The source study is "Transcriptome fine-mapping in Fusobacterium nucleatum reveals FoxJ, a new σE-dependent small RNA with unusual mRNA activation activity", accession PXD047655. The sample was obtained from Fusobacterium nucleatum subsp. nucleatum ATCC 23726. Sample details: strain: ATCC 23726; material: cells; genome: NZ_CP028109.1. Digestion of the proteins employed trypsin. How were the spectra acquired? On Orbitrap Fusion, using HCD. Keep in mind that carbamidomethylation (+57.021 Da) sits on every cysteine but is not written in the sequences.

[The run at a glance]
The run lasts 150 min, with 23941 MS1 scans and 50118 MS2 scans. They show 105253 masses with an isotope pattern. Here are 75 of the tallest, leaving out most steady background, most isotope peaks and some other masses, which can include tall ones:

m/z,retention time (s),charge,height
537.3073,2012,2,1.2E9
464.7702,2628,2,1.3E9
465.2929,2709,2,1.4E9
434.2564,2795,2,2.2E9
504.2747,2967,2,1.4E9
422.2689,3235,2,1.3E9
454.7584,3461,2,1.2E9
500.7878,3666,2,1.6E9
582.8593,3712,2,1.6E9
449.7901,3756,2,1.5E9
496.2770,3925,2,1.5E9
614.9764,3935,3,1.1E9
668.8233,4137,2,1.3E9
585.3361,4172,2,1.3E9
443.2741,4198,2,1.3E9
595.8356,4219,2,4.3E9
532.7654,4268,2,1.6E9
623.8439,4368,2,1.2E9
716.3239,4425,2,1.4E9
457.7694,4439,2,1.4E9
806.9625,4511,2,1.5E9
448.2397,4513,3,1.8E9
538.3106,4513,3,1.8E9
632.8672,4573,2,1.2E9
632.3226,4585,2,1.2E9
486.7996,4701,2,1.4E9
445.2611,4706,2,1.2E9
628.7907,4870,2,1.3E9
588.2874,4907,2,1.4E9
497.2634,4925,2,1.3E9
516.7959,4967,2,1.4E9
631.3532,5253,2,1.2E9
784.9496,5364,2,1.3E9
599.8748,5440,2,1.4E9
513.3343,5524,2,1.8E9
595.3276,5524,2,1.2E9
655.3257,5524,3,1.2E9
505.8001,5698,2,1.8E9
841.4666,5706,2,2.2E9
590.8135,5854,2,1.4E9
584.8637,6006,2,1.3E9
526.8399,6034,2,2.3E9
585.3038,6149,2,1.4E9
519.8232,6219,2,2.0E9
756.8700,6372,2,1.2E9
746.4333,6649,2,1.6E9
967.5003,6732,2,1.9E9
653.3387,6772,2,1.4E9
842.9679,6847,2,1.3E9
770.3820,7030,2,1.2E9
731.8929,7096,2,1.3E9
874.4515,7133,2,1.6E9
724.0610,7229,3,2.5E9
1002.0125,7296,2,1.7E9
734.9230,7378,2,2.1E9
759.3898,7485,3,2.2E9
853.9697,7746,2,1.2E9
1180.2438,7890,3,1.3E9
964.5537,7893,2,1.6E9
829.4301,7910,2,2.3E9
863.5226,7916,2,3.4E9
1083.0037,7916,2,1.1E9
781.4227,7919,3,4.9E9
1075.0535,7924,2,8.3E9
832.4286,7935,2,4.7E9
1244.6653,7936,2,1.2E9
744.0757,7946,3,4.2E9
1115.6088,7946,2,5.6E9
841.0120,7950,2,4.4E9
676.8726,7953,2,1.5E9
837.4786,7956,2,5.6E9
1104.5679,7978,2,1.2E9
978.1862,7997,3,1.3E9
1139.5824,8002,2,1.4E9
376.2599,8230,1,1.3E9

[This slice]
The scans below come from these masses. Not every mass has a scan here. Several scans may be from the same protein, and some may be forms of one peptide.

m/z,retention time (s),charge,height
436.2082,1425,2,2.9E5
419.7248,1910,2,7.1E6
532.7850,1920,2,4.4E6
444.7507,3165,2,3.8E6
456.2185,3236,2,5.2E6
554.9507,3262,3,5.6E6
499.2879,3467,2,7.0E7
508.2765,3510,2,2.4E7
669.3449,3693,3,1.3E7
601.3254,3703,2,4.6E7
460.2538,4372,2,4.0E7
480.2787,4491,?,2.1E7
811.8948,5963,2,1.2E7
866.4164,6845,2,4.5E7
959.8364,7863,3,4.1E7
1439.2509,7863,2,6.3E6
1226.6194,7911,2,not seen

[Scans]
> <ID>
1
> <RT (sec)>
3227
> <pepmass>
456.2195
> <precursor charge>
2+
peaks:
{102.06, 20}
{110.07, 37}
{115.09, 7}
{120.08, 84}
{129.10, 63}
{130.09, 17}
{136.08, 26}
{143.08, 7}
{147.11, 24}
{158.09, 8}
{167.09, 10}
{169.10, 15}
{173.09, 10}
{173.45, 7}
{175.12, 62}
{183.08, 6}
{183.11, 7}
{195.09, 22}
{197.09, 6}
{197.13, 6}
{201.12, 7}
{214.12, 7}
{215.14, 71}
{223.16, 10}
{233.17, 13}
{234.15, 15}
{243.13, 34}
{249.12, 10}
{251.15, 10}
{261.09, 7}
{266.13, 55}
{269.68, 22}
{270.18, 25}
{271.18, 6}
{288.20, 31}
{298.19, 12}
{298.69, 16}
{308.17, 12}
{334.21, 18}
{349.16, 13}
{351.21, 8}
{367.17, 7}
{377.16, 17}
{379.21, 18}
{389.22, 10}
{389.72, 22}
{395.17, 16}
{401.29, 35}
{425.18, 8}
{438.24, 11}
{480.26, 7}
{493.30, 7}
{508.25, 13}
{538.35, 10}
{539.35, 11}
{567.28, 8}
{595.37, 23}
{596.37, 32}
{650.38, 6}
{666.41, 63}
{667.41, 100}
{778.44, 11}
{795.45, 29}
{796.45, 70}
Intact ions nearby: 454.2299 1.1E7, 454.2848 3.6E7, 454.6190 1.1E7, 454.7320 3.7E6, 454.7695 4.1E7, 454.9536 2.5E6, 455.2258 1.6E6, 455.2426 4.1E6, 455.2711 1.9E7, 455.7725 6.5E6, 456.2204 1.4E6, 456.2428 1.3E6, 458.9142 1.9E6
Top candidate: VNMEGFSK [good, 90%]
Source protein: Protease IV (FN0873, Q8R672)
Matched peaks: 102.06 -> immonium E, 120.08 -> immonium F, 129.10 -> y1-H2O+, 130.09 -> y1-NH3+, 147.11 -> y1+, 197.09 -> b2-NH3+, 214.12 -> b2+, 234.15 -> y2+, 438.24 -> y4+, 567.28 -> y5+

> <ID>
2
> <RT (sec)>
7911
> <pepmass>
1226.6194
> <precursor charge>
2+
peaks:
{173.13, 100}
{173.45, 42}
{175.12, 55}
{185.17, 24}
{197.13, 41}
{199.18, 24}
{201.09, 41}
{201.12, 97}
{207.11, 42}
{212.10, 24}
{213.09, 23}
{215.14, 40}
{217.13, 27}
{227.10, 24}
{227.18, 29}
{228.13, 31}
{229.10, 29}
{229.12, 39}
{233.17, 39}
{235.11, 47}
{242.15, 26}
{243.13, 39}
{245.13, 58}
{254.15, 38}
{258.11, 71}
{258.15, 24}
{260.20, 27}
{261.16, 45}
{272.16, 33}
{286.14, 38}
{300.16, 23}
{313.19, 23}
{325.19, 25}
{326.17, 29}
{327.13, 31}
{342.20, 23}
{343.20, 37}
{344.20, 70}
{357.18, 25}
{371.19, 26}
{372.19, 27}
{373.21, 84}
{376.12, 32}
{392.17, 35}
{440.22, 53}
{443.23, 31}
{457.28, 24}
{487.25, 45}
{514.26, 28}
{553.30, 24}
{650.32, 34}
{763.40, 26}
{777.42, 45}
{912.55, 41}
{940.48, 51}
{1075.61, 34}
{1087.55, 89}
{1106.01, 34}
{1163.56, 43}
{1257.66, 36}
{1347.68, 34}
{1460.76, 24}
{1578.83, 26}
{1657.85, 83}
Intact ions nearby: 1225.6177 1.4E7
Top candidate: SFIGDEPFVIALGDDIIYNPEK [good, 90%]
Source protein: UTP--glucose-1-phosphate uridylyltransferase (galU, D5REW6)
Matched peaks: 207.11 -> a2+, 235.11 -> b2+, 258.15 -> y2-H2O+, 373.21 -> y3+, 487.25 -> y4+, 650.32 -> y5+, 763.40 -> y6+, 1087.55 -> b10-H2O+, 1163.56 -> y10+, 1347.68 -> y12+, 1460.76 -> y13+

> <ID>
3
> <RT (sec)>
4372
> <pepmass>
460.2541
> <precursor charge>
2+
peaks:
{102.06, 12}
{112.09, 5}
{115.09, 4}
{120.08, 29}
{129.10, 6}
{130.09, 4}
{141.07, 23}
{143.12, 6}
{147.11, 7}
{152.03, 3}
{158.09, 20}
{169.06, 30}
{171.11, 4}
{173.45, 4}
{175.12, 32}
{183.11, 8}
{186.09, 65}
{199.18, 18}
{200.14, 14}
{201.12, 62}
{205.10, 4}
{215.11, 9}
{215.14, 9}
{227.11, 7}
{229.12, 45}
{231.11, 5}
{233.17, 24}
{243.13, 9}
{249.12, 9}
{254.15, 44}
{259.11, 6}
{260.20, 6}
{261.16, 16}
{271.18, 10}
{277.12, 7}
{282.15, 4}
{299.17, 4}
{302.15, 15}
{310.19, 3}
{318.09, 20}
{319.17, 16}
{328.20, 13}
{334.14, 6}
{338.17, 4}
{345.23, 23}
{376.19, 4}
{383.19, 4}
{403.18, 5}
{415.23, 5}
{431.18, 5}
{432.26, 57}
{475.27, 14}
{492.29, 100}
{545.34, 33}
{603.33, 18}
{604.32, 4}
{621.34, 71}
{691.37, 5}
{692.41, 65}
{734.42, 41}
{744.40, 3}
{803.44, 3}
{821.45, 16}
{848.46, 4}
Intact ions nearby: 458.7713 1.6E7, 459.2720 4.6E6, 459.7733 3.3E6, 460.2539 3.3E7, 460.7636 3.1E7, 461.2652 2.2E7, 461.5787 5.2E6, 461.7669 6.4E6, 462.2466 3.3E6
Top candidate: ANIEFGLR [firm, 99%]
Source protein: UTP--glucose-1-phosphate uridylyltransferase (galU, D5REW6)
Matched peaks: 102.06 -> immonium E, 112.09 -> immonium R-NH3, 120.08 -> immonium F, 143.12 -> internal GL-CO, 158.09 -> a2+, 169.06 -> b2-NH3+, 171.11 -> internal GL, 175.12 -> y1+, 186.09 -> b2+, 205.10 -> internal FG, 215.14 -> internal IE-CO, 243.13 -> internal IE, 249.12 -> internal EF-CO, 259.11 -> internal EF-H2O, 271.18 -> a3+, 277.12 -> internal EF, 282.15 -> b3-NH3+, 299.17 -> b3+, 328.20 -> y3-NH3+, 334.14 -> internal EFG, 345.23 -> y3+, 475.27 -> y4-NH3+, 492.29 -> y4+, 603.33 -> y5-H2O+, 621.34 -> y5+, 734.42 -> y6+, 848.46 -> y7+

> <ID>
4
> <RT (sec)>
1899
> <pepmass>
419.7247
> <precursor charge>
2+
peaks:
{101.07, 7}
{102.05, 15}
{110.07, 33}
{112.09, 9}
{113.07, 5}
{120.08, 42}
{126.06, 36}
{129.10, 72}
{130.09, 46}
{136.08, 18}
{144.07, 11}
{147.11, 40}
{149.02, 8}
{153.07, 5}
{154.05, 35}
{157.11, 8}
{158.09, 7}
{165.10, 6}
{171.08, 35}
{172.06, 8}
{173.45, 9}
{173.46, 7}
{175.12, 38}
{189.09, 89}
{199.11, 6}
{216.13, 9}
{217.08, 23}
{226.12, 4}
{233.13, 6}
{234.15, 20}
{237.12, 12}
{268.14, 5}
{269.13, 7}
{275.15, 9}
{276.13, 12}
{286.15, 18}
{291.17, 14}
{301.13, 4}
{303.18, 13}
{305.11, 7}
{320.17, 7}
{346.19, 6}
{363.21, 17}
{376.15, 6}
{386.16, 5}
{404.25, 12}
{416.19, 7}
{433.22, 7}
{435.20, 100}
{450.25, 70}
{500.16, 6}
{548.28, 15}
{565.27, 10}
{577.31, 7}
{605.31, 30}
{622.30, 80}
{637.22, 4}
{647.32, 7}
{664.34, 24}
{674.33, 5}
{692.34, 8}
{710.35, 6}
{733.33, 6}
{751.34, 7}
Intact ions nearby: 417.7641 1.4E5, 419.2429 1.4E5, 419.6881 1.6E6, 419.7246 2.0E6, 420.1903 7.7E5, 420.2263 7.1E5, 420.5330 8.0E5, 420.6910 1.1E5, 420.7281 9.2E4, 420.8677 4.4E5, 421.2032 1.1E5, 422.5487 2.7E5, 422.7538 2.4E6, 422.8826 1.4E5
Top candidate: RYDIGSK [firm, 99%]
Source protein: UTP--glucose-1-phosphate uridylyltransferase (galU, D5REW6)
Matched peaks: 112.09 -> immonium R-NH3, 129.10 -> y1-H2O+, 130.09 -> y1-NH3+, 136.08 -> immonium Y, 147.11 -> y1+, 216.13 -> y2-H2O+, 234.15 -> y2+, 291.17 -> y3+, 320.17 -> b2+, 404.25 -> y4+, 435.20 -> b3+, 548.28 -> b4+, 577.31 -> a5+, 605.31 -> b5+, 664.34 -> a6+, 674.33 -> b6-H2O+, 692.34 -> b6+
Likely interfering peptide: SEGDFQR (2+, m/z 419.69): 175.12 -> y1+, 217.08 -> b2+, 303.18 -> y2+, 450.25 -> y3+, 565.27 -> y4+, 622.30 -> y5+, 751.34 -> y6+

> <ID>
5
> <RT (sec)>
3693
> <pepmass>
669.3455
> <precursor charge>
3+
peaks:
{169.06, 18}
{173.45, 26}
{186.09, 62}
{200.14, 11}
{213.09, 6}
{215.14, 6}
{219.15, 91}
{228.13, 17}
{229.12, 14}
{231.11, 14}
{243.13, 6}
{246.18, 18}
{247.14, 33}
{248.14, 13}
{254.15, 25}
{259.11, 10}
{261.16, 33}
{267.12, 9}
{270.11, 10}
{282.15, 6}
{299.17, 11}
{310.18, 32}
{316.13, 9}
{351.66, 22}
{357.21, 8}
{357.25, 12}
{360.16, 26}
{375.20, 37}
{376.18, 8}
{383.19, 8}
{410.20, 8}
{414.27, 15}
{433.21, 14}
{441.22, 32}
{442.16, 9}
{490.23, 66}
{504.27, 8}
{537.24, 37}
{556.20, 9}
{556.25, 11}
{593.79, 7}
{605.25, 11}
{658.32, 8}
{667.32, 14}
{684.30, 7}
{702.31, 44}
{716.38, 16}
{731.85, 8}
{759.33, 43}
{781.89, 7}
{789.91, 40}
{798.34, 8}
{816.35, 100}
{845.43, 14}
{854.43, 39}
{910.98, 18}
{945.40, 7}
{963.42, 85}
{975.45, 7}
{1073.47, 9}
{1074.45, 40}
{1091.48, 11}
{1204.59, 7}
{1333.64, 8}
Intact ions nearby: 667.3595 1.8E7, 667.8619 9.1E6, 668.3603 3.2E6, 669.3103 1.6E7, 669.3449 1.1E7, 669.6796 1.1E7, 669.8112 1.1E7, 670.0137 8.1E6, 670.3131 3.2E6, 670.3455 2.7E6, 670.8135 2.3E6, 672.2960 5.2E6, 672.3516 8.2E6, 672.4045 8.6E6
Top candidate: ANIEFGLRNEETKEEVK [good, 90%]
Source protein: UTP--glucose-1-phosphate uridylyltransferase (galU, D5REW6)
Matched peaks: 169.06 -> b2-NH3+, 186.09 -> b2+, 246.18 -> y2+, 282.15 -> b3-NH3+, 299.17 -> b3+, 357.21 -> y3-H2O+, 410.20 -> b4-H2O+, 504.27 -> y4+, 716.38 -> y12++, 789.91 -> y13++, 845.43 -> y7-NH3+, 854.43 -> y14++, 910.98 -> y15++
Likely interfering peptide: FVQFGGPDGGDGGK (2+, m/z 669.31): 247.14 -> b2+, 261.16 -> y3+, 375.20 -> b3+, 376.18 -> y4+, 433.21 -> y5+, 490.23 -> y6+, 605.25 -> y7+, 702.31 -> y8+, 759.33 -> y9+, 816.35 -> y10+, 963.42 -> y11+, 1091.48 -> y12+

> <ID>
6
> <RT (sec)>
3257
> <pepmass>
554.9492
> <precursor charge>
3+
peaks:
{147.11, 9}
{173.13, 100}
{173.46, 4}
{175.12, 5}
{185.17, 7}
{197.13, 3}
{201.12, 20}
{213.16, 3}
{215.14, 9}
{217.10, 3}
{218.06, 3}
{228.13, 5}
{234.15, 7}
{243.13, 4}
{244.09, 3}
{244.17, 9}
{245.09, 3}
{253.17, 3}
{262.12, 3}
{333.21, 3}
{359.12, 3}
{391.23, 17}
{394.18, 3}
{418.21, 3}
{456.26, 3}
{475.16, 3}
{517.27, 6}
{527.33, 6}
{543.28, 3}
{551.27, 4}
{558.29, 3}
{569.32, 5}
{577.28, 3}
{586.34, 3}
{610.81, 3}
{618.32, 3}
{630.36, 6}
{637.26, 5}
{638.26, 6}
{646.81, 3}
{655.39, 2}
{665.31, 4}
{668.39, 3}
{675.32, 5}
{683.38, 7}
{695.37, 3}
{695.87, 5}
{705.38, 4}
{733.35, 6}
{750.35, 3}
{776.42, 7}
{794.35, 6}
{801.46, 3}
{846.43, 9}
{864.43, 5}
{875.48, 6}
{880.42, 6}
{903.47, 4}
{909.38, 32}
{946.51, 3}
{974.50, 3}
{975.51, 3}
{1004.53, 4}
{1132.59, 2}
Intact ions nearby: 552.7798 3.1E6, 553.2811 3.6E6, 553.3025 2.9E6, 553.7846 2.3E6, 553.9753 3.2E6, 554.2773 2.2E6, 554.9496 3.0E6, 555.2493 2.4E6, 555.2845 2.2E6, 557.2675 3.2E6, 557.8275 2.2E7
Top candidate: SIIGCQEVAKEDVSK [firm, 99%]
Source protein: UTP--glucose-1-phosphate uridylyltransferase (galU, D5REW6)
Matched peaks: 147.11 -> y1+, 173.13 -> a2+, 201.12 -> b2+, 218.06 -> internal GC, 234.15 -> y2+, 333.21 -> y3+, 475.16 -> internal GCQE, 558.29 -> y10-NH3++, 577.28 -> y5+, 646.81 -> y11++, 675.32 -> y12++, 705.38 -> y6+, 776.42 -> y7+, 875.48 -> y8+, 1004.53 -> y9+, 1132.59 -> y10+
Likely interfering peptide: IRGIGGEYGAVTGRPR (3+, m/z 553.64): 175.12 -> y1+, 586.34 -> y5+, 683.38 -> b7+, 903.47 -> b9+, 974.50 -> b10+

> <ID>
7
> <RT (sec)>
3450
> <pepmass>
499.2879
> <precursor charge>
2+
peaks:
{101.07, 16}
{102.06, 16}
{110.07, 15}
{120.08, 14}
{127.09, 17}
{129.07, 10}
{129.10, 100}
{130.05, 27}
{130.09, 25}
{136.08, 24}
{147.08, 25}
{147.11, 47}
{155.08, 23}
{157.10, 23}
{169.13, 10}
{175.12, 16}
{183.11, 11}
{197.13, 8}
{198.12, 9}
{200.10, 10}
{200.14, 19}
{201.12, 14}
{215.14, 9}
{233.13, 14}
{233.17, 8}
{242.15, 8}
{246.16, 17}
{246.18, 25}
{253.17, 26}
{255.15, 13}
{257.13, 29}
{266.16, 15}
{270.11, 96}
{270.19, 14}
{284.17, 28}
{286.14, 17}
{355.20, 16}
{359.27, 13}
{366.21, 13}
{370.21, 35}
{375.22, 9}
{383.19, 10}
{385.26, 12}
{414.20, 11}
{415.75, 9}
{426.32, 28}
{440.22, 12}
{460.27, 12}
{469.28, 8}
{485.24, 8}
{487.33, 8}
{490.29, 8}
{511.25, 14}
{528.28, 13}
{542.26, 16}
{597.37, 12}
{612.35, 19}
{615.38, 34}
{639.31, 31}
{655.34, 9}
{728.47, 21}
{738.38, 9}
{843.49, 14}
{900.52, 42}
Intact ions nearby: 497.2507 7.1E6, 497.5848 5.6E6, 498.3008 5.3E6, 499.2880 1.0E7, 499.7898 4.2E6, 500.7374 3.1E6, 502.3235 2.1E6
Top candidate: PGDLGAQIVK [good, 90%]
Matched peaks: 101.07 -> immonium Q, 127.09 -> a2+, 129.10 -> y1-H2O+, 130.09 -> y1-NH3+, 147.11 -> y1+, 155.08 -> b2+, 242.15 -> internal LGA, 246.18 -> y2+, 257.13 -> internal GAQ, 270.11 -> b3+, 286.14 -> internal GDL, 355.20 -> a4+, 359.27 -> y3+, 370.21 -> internal LGAQ, 383.19 -> b4+, 440.22 -> b5+, 487.33 -> y4+, 490.29 -> prec-H2O++, 511.25 -> b6+, 615.38 -> y6+, 639.31 -> b7+, 728.47 -> y7+, 843.49 -> y8+, 900.52 -> y9+

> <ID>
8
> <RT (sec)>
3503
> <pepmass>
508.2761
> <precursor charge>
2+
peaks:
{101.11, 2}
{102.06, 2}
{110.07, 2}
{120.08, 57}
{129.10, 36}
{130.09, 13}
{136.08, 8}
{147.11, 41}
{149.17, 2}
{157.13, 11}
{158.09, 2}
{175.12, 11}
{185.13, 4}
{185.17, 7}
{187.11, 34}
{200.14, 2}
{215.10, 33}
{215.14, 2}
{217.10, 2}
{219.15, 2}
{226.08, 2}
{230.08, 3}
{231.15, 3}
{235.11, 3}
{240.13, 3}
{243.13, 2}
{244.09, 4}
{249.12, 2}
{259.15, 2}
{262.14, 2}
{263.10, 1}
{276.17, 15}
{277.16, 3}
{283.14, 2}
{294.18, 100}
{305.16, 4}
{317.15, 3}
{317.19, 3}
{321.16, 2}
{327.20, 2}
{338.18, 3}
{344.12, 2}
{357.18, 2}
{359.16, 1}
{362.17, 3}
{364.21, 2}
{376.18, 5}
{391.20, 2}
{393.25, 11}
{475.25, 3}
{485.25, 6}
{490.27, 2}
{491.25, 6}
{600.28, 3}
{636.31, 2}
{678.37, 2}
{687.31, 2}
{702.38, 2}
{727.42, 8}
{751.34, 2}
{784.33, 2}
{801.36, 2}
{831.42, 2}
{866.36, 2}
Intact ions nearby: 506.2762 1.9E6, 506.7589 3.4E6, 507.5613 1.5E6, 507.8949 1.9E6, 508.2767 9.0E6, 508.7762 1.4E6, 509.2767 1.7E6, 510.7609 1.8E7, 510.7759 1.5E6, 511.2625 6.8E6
Top candidate: ALENLVNDK [firm, 99%]
Source protein: Protease IV (FN0873, Q8R672)
Matched peaks: 101.11 -> immonium K, 102.06 -> immonium E, 129.10 -> y1-H2O+, 130.09 -> y1-NH3+, 147.11 -> y1+, 157.13 -> a2+, 185.13 -> b2+, 262.14 -> y2+, 359.16 -> y3-NH3+, 376.18 -> y3+, 475.25 -> y4+, 702.38 -> y6+, 831.42 -> y7+

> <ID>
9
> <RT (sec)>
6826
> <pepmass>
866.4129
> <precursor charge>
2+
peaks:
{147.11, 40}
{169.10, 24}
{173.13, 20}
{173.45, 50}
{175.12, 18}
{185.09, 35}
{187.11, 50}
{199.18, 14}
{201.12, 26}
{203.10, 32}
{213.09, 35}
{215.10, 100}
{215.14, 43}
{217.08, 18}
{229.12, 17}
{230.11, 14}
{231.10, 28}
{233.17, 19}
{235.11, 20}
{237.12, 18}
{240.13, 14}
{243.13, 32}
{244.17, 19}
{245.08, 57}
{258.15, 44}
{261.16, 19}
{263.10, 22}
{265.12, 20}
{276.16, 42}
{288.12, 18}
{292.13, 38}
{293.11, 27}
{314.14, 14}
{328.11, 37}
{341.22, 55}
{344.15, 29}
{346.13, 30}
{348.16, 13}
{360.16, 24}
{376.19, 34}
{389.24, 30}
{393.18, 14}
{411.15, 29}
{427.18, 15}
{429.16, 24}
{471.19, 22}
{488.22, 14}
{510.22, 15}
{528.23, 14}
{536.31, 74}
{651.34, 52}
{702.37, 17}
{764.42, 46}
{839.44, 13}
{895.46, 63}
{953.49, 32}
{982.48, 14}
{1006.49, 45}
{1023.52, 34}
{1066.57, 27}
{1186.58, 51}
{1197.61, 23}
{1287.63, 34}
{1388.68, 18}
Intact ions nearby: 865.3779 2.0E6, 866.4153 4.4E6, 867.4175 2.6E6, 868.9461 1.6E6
Top candidate: VDETTYQMLDFLEK [firm, 99%]
Source protein: UTP--glucose-1-phosphate uridylyltransferase (galU, D5REW6)
Matched peaks: 147.11 -> y1+, 185.09 -> internal TT-H2O, 187.11 -> a2+, 201.12 -> internal LD-CO, 203.10 -> internal TT, 213.09 -> internal ET-H2O, 215.10 -> b2+, 215.14 -> internal LE-CO, 217.08 -> internal DE-CO, 229.12 -> internal LD, 231.10 -> internal ET, 233.17 -> internal FL-CO, 235.11 -> internal DF-CO, 237.12 -> internal TY-CO, 243.13 -> internal LE, 245.08 -> internal DE, 258.15 -> y2-H2O+, 261.16 -> internal FL, 263.10 -> internal DF, 265.12 -> internal TY, 276.16 -> y2+, 292.13 -> internal YQ, 328.11 -> internal DET-H2O, 344.15 -> b3+, 346.13 -> internal DET, 360.16 -> internal MLD, 376.19 -> internal LDF, 389.24 -> y3+, 393.18 -> internal TYQ, 427.18 -> b4-H2O+, 488.22 -> internal QMLD, 528.23 -> b5-H2O+, 536.31 -> y4+, 651.34 -> y5+, 764.42 -> y6+, 895.46 -> y7+, 1006.49 -> y8-NH3+, 1023.52 -> y8+, 1186.58 -> y9+, 1287.63 -> y10+, 1388.68 -> y11+

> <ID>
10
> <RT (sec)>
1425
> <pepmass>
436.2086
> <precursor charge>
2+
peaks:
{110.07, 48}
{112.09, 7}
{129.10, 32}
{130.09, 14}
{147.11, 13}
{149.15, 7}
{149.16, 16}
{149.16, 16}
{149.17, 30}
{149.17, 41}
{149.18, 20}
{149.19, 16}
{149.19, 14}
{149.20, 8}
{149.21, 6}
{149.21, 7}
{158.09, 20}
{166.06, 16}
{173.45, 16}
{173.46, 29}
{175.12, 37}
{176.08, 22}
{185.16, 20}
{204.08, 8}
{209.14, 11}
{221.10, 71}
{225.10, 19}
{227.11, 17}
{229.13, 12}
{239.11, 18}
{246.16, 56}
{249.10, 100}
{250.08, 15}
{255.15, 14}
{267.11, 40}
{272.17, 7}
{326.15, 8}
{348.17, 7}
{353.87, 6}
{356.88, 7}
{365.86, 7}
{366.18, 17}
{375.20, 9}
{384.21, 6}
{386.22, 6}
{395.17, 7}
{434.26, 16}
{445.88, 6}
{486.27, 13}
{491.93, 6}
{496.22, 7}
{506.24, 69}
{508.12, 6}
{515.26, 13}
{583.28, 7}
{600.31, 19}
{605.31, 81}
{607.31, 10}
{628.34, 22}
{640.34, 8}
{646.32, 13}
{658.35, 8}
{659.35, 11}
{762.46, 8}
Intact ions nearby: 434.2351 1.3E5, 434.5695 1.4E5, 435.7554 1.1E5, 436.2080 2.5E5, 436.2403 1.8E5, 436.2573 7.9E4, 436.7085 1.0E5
Top candidate: EHVMEAR [firm, 99%]
Source protein: Protease IV (FN0873, Q8R672)
Matched peaks: 110.07 -> immonium H, 112.09 -> immonium R-NH3, 158.09 -> y1-NH3+, 175.12 -> y1+, 229.13 -> y2-NH3+, 239.11 -> a2+, 246.16 -> y2+, 249.10 -> b2-H2O+, 267.11 -> b2+, 348.17 -> b3-H2O+, 366.18 -> b3+, 375.20 -> y3+, 506.24 -> y4+, 605.31 -> y5+
Likely interfering peptide: SRLENPR (2+, m/z 436.24): 272.17 -> y2+, 386.22 -> y3+, 486.27 -> b4+, 515.26 -> y4+, 600.31 -> b5+, 628.34 -> y5+

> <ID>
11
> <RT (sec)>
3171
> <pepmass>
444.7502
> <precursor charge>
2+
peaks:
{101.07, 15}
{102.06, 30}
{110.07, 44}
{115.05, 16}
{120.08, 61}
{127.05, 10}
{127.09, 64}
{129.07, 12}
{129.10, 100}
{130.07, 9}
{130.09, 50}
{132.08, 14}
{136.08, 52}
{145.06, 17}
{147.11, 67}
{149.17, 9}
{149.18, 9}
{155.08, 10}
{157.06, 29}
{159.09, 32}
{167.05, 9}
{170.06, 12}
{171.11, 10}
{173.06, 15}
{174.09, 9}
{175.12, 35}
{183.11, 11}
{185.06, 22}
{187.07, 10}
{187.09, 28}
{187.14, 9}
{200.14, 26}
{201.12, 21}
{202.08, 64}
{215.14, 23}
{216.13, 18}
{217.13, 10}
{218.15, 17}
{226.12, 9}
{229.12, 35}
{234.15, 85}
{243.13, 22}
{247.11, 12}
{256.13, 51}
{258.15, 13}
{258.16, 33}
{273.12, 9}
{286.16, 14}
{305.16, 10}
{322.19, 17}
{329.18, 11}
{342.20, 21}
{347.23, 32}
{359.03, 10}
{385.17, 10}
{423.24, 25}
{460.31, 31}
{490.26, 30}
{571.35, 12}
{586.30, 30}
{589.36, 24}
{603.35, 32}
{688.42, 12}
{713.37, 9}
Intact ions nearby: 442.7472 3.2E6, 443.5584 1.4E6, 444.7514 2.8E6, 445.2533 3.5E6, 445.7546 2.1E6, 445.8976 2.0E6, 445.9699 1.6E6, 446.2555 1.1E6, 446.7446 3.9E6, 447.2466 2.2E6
Top candidate: VWLGSQAK [firm, 98%]
Source protein: Protease IV (FN0873, Q8R672)
Matched peaks: 101.07 -> immonium Q, 129.10 -> y1-H2O+, 130.09 -> y1-NH3+, 147.11 -> y1+, 159.09 -> immonium W, 200.14 -> y2-H2O+, 201.12 -> y2-NH3+, 218.15 -> y2+, 258.16 -> a2+, 286.16 -> b2+, 329.18 -> y3-NH3+, 490.26 -> y5+, 603.35 -> y6+
Likely interfering peptide: SNVELLSK (2+, m/z 445.25): 202.08 -> b2+, 234.15 -> y2+, 347.23 -> y3+, 460.31 -> y4+, 589.36 -> y5+, 688.42 -> y6+

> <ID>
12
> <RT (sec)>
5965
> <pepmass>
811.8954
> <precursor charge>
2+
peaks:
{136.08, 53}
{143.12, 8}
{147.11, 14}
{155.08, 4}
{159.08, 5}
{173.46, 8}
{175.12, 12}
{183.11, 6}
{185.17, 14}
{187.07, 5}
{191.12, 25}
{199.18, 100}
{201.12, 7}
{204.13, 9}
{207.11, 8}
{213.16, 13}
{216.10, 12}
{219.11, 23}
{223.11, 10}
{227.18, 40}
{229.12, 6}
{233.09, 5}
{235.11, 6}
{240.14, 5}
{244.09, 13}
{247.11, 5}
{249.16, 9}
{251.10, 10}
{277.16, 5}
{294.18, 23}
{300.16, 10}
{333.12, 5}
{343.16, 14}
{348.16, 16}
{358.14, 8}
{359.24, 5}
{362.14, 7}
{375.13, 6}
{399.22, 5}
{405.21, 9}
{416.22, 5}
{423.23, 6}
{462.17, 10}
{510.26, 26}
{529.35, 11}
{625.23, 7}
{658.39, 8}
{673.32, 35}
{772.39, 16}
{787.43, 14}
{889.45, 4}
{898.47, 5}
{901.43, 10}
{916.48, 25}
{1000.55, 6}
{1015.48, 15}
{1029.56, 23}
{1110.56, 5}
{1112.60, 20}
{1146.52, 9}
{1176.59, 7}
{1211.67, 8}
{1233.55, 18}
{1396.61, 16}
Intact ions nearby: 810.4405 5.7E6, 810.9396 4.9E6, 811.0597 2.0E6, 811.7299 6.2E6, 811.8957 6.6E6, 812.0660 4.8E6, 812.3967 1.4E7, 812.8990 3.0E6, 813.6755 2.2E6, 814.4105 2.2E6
Top candidate: IIYSMNEVYSEFK [firm, 99%]
Source protein: Protease IV (FN0873, Q8R672)
Matched peaks: 136.08 -> immonium Y, 147.11 -> y1+, 199.18 -> a2+, 201.12 -> internal EV-CO, 216.10 -> internal NE-CO, 223.11 -> internal YS-CO, 227.18 -> b2+, 229.12 -> internal EV, 233.09 -> internal YS-H2O, 244.09 -> internal NE, 251.10 -> internal YS, 277.16 -> y2-NH3+, 294.18 -> y2+, 333.12 -> internal SMN, 343.16 -> internal NEV, 375.13 -> internal MNE, 405.21 -> y3-H2O+, 423.23 -> y3+, 462.17 -> internal SMNE, 510.26 -> y4+, 673.32 -> y5+, 772.39 -> y6+, 901.43 -> y7+, 1015.48 -> y8+, 1146.52 -> y9+, 1233.55 -> y10+, 1396.61 -> y11+

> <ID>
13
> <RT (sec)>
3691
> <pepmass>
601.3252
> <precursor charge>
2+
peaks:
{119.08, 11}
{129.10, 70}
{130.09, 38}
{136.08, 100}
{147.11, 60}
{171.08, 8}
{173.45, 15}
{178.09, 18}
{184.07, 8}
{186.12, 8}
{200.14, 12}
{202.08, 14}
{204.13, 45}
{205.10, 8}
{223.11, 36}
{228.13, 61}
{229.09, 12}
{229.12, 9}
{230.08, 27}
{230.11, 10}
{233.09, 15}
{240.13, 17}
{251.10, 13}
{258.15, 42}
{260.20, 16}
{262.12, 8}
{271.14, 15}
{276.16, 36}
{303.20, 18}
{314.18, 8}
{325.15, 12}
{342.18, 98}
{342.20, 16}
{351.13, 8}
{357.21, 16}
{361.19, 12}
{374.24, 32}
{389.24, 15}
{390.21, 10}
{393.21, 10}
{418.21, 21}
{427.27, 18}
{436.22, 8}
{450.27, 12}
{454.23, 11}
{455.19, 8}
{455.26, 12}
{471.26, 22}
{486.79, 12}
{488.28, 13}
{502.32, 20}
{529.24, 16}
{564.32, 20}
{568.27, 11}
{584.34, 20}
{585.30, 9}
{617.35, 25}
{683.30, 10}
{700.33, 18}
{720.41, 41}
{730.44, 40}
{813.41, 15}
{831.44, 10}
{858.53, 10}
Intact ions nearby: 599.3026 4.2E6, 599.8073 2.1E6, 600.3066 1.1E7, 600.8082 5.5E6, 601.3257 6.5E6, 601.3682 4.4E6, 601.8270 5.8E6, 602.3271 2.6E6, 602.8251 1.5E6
Top candidate: NDNKLDLLEK [firm, 99%]
Source protein: UTP--glucose-1-phosphate uridylyltransferase (galU, D5REW6)
Matched peaks: 129.10 -> y1-H2O+, 130.09 -> y1-NH3+, 147.11 -> y1+, 202.08 -> a2+, 230.08 -> b2+, 258.15 -> y2-H2O+, 276.16 -> y2+, 342.20 -> internal LDL, 357.21 -> internal KLD, 389.24 -> y3+, 455.19 -> b4-NH3+, 471.26 -> internal DNKL, 486.79 -> y8++, 502.32 -> y4+, 568.27 -> b5-NH3+, 585.30 -> b5+, 617.35 -> y5+, 683.30 -> b6-NH3+, 700.33 -> b6+, 730.44 -> y6+, 813.41 -> b7+, 858.53 -> y7+
Likely interfering peptide: YSTQGVNFVGK (2+, m/z 600.30): 204.13 -> y2+, 251.10 -> b2+, 303.20 -> y3+, 450.27 -> y4+, 564.32 -> y5+, 720.41 -> y7+

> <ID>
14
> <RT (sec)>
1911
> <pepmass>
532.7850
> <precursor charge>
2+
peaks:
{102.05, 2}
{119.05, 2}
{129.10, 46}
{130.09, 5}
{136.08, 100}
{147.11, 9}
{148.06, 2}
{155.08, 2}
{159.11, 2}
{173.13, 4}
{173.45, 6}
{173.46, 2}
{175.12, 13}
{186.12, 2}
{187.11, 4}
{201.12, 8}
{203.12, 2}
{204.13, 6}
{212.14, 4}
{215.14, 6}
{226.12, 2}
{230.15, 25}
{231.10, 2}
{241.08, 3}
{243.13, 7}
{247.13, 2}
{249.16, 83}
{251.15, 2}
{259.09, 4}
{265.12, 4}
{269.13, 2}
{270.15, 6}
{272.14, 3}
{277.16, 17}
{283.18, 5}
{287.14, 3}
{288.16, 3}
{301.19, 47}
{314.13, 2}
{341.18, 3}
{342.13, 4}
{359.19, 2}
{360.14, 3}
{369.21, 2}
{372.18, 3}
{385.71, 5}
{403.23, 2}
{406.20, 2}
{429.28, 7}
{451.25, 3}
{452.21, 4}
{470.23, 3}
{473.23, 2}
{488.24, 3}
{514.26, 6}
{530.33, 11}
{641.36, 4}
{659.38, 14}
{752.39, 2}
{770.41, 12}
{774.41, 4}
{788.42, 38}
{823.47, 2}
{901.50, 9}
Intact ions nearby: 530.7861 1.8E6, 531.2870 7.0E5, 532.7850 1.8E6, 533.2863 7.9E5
Top candidate: YLEETKPGK [firm, 99%]
Source protein: UTP--glucose-1-phosphate uridylyltransferase (galU, D5REW6)
Matched peaks: 102.05 -> immonium E, 129.10 -> y1-H2O+, 130.09 -> y1-NH3+, 136.08 -> immonium Y, 147.11 -> y1+, 155.08 -> internal PG, 186.12 -> y2-H2O+, 187.11 -> y2-NH3+, 204.13 -> y2+, 212.14 -> internal TK-H2O, 215.14 -> internal LE-CO, 230.15 -> internal TK, 231.10 -> internal ET, 241.08 -> internal EE-H2O, 243.13 -> internal LE, 249.16 -> a2+, 259.09 -> internal EE, 277.16 -> b2+, 283.18 -> y3-H2O+, 301.19 -> y3+, 341.18 -> internal ETK-H2O, 342.13 -> internal EET-H2O, 359.19 -> internal ETK, 360.14 -> internal EET, 372.18 -> internal LEE, 385.71 -> y7-H2O++, 406.20 -> b3+, 429.28 -> y4+, 451.25 -> y8++, 473.23 -> internal LEET, 488.24 -> internal EETK, 530.33 -> y5+, 641.36 -> y6-H2O+, 659.38 -> y6+, 770.41 -> y7-H2O+, 788.42 -> y7+, 901.50 -> y8+

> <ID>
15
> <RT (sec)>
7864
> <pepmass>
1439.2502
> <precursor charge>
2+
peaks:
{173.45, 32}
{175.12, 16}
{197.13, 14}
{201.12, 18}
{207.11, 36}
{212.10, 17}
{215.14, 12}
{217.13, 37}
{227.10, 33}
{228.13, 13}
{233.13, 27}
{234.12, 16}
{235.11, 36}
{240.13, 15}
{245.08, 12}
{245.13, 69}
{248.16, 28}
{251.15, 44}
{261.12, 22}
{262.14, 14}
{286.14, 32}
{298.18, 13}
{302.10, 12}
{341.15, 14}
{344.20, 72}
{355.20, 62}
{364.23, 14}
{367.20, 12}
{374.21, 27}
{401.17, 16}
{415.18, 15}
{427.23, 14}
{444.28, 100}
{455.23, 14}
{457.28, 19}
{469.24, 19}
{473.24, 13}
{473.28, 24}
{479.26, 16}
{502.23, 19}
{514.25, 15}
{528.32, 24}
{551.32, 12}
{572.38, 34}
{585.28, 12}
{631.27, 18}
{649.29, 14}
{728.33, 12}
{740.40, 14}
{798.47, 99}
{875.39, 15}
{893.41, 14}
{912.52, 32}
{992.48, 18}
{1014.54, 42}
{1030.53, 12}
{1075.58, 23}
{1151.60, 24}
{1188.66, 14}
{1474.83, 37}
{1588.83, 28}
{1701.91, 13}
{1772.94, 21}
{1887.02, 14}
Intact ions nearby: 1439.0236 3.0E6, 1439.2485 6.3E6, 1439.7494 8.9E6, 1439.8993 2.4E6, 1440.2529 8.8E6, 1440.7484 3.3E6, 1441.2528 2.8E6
Relative to scan 2, this peptide measures about 425.26 Da heavier. The peaks in common include scan 2's b2+. Shifted by that mass: that scan's y3+ to 798.47 (y7+ here), y4+ to 912.52 (y8+ here), y5+ to 1075.58 (y9+ here), y6+ to 1188.66 (y10+ here), y10+ to 1588.83 (y14+ here).
Top candidate: SFIGDEPFVIALGDDIIYNPEKPVTK [firm, 99%]
Source protein: UTP--glucose-1-phosphate uridylyltransferase (galU, D5REW6)
Matched peaks: 207.11 -> a2+, 235.11 -> b2+, 248.16 -> y2+, 286.14 -> internal IGD, 298.18 -> internal PVT, 302.10 -> internal GDE, 341.15 -> internal NPE, 344.20 -> internal PFV, 355.20 -> internal PEK, 401.17 -> internal LGDD, 415.18 -> internal IGDE, 444.28 -> y4+, 457.28 -> internal PFVI, 469.24 -> internal NPEK, 473.24 -> internal EPFV, 502.23 -> b5-H2O+, 528.32 -> internal PFVIA, 551.32 -> internal PEKPV, 572.38 -> y5+, 631.27 -> b6-H2O+, 649.29 -> b6+, 728.33 -> b7-H2O+, 798.47 -> y7+, 875.39 -> b8-H2O+, 893.41 -> b8+, 912.52 -> y8+, 992.48 -> b9+, 1075.58 -> y9+, 1188.66 -> y10+, 1588.83 -> y14+, 1701.91 -> y15+, 1772.94 -> y16+

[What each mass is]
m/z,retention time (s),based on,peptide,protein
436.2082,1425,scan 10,EHVMEAR,Protease IV (Q8R672)
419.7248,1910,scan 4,RYDIGSK,galU
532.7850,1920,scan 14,YLEETKPGK,galU
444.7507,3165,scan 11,VWLGSQAK,Protease IV (Q8R672)
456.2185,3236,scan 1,VNMEGFSK,Protease IV (Q8R672)
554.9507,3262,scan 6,SIIGCQEVAKEDVSK,galU
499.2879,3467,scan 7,PGDLGAQIVK,-
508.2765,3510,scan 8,ALENLVNDK,Protease IV (Q8R672)
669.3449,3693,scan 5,ANIEFGLRNEETKEEVK,galU
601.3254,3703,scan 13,NDNKLDLLEK,galU
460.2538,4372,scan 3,ANIEFGLR,galU
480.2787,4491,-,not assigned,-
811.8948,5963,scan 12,IIYSMNEVYSEFK,Protease IV (Q8R672)
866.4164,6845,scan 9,VDETTYQMLDFLEK,galU
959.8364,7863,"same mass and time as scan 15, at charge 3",SFIGDEPFVIALGDDIIYNPEKPVTK,galU
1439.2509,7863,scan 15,SFIGDEPFVIALGDDIIYNPEKPVTK,galU
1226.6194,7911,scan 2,SFIGDEPFVIALGDDIIYNPEK,galU

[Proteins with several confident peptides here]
- Scans 1, 8, 10, 11 and 12: 5 peptides of Protease IV (FN0873, Q8R672). These scans cover residues 19-27, 347-354, 375-394 and 409-416 of its 494 residues.
- Scans 2, 3, 4, 5, 6, 9, 13, 14 and 15: 9 peptides of UTP--glucose-1-phosphate uridylyltransferase (galU, D5REW6). These scans cover residues 87-96, 126-151, 163-177, 187-200, 225-233, 262-268 and 274-290 of its 301 residues.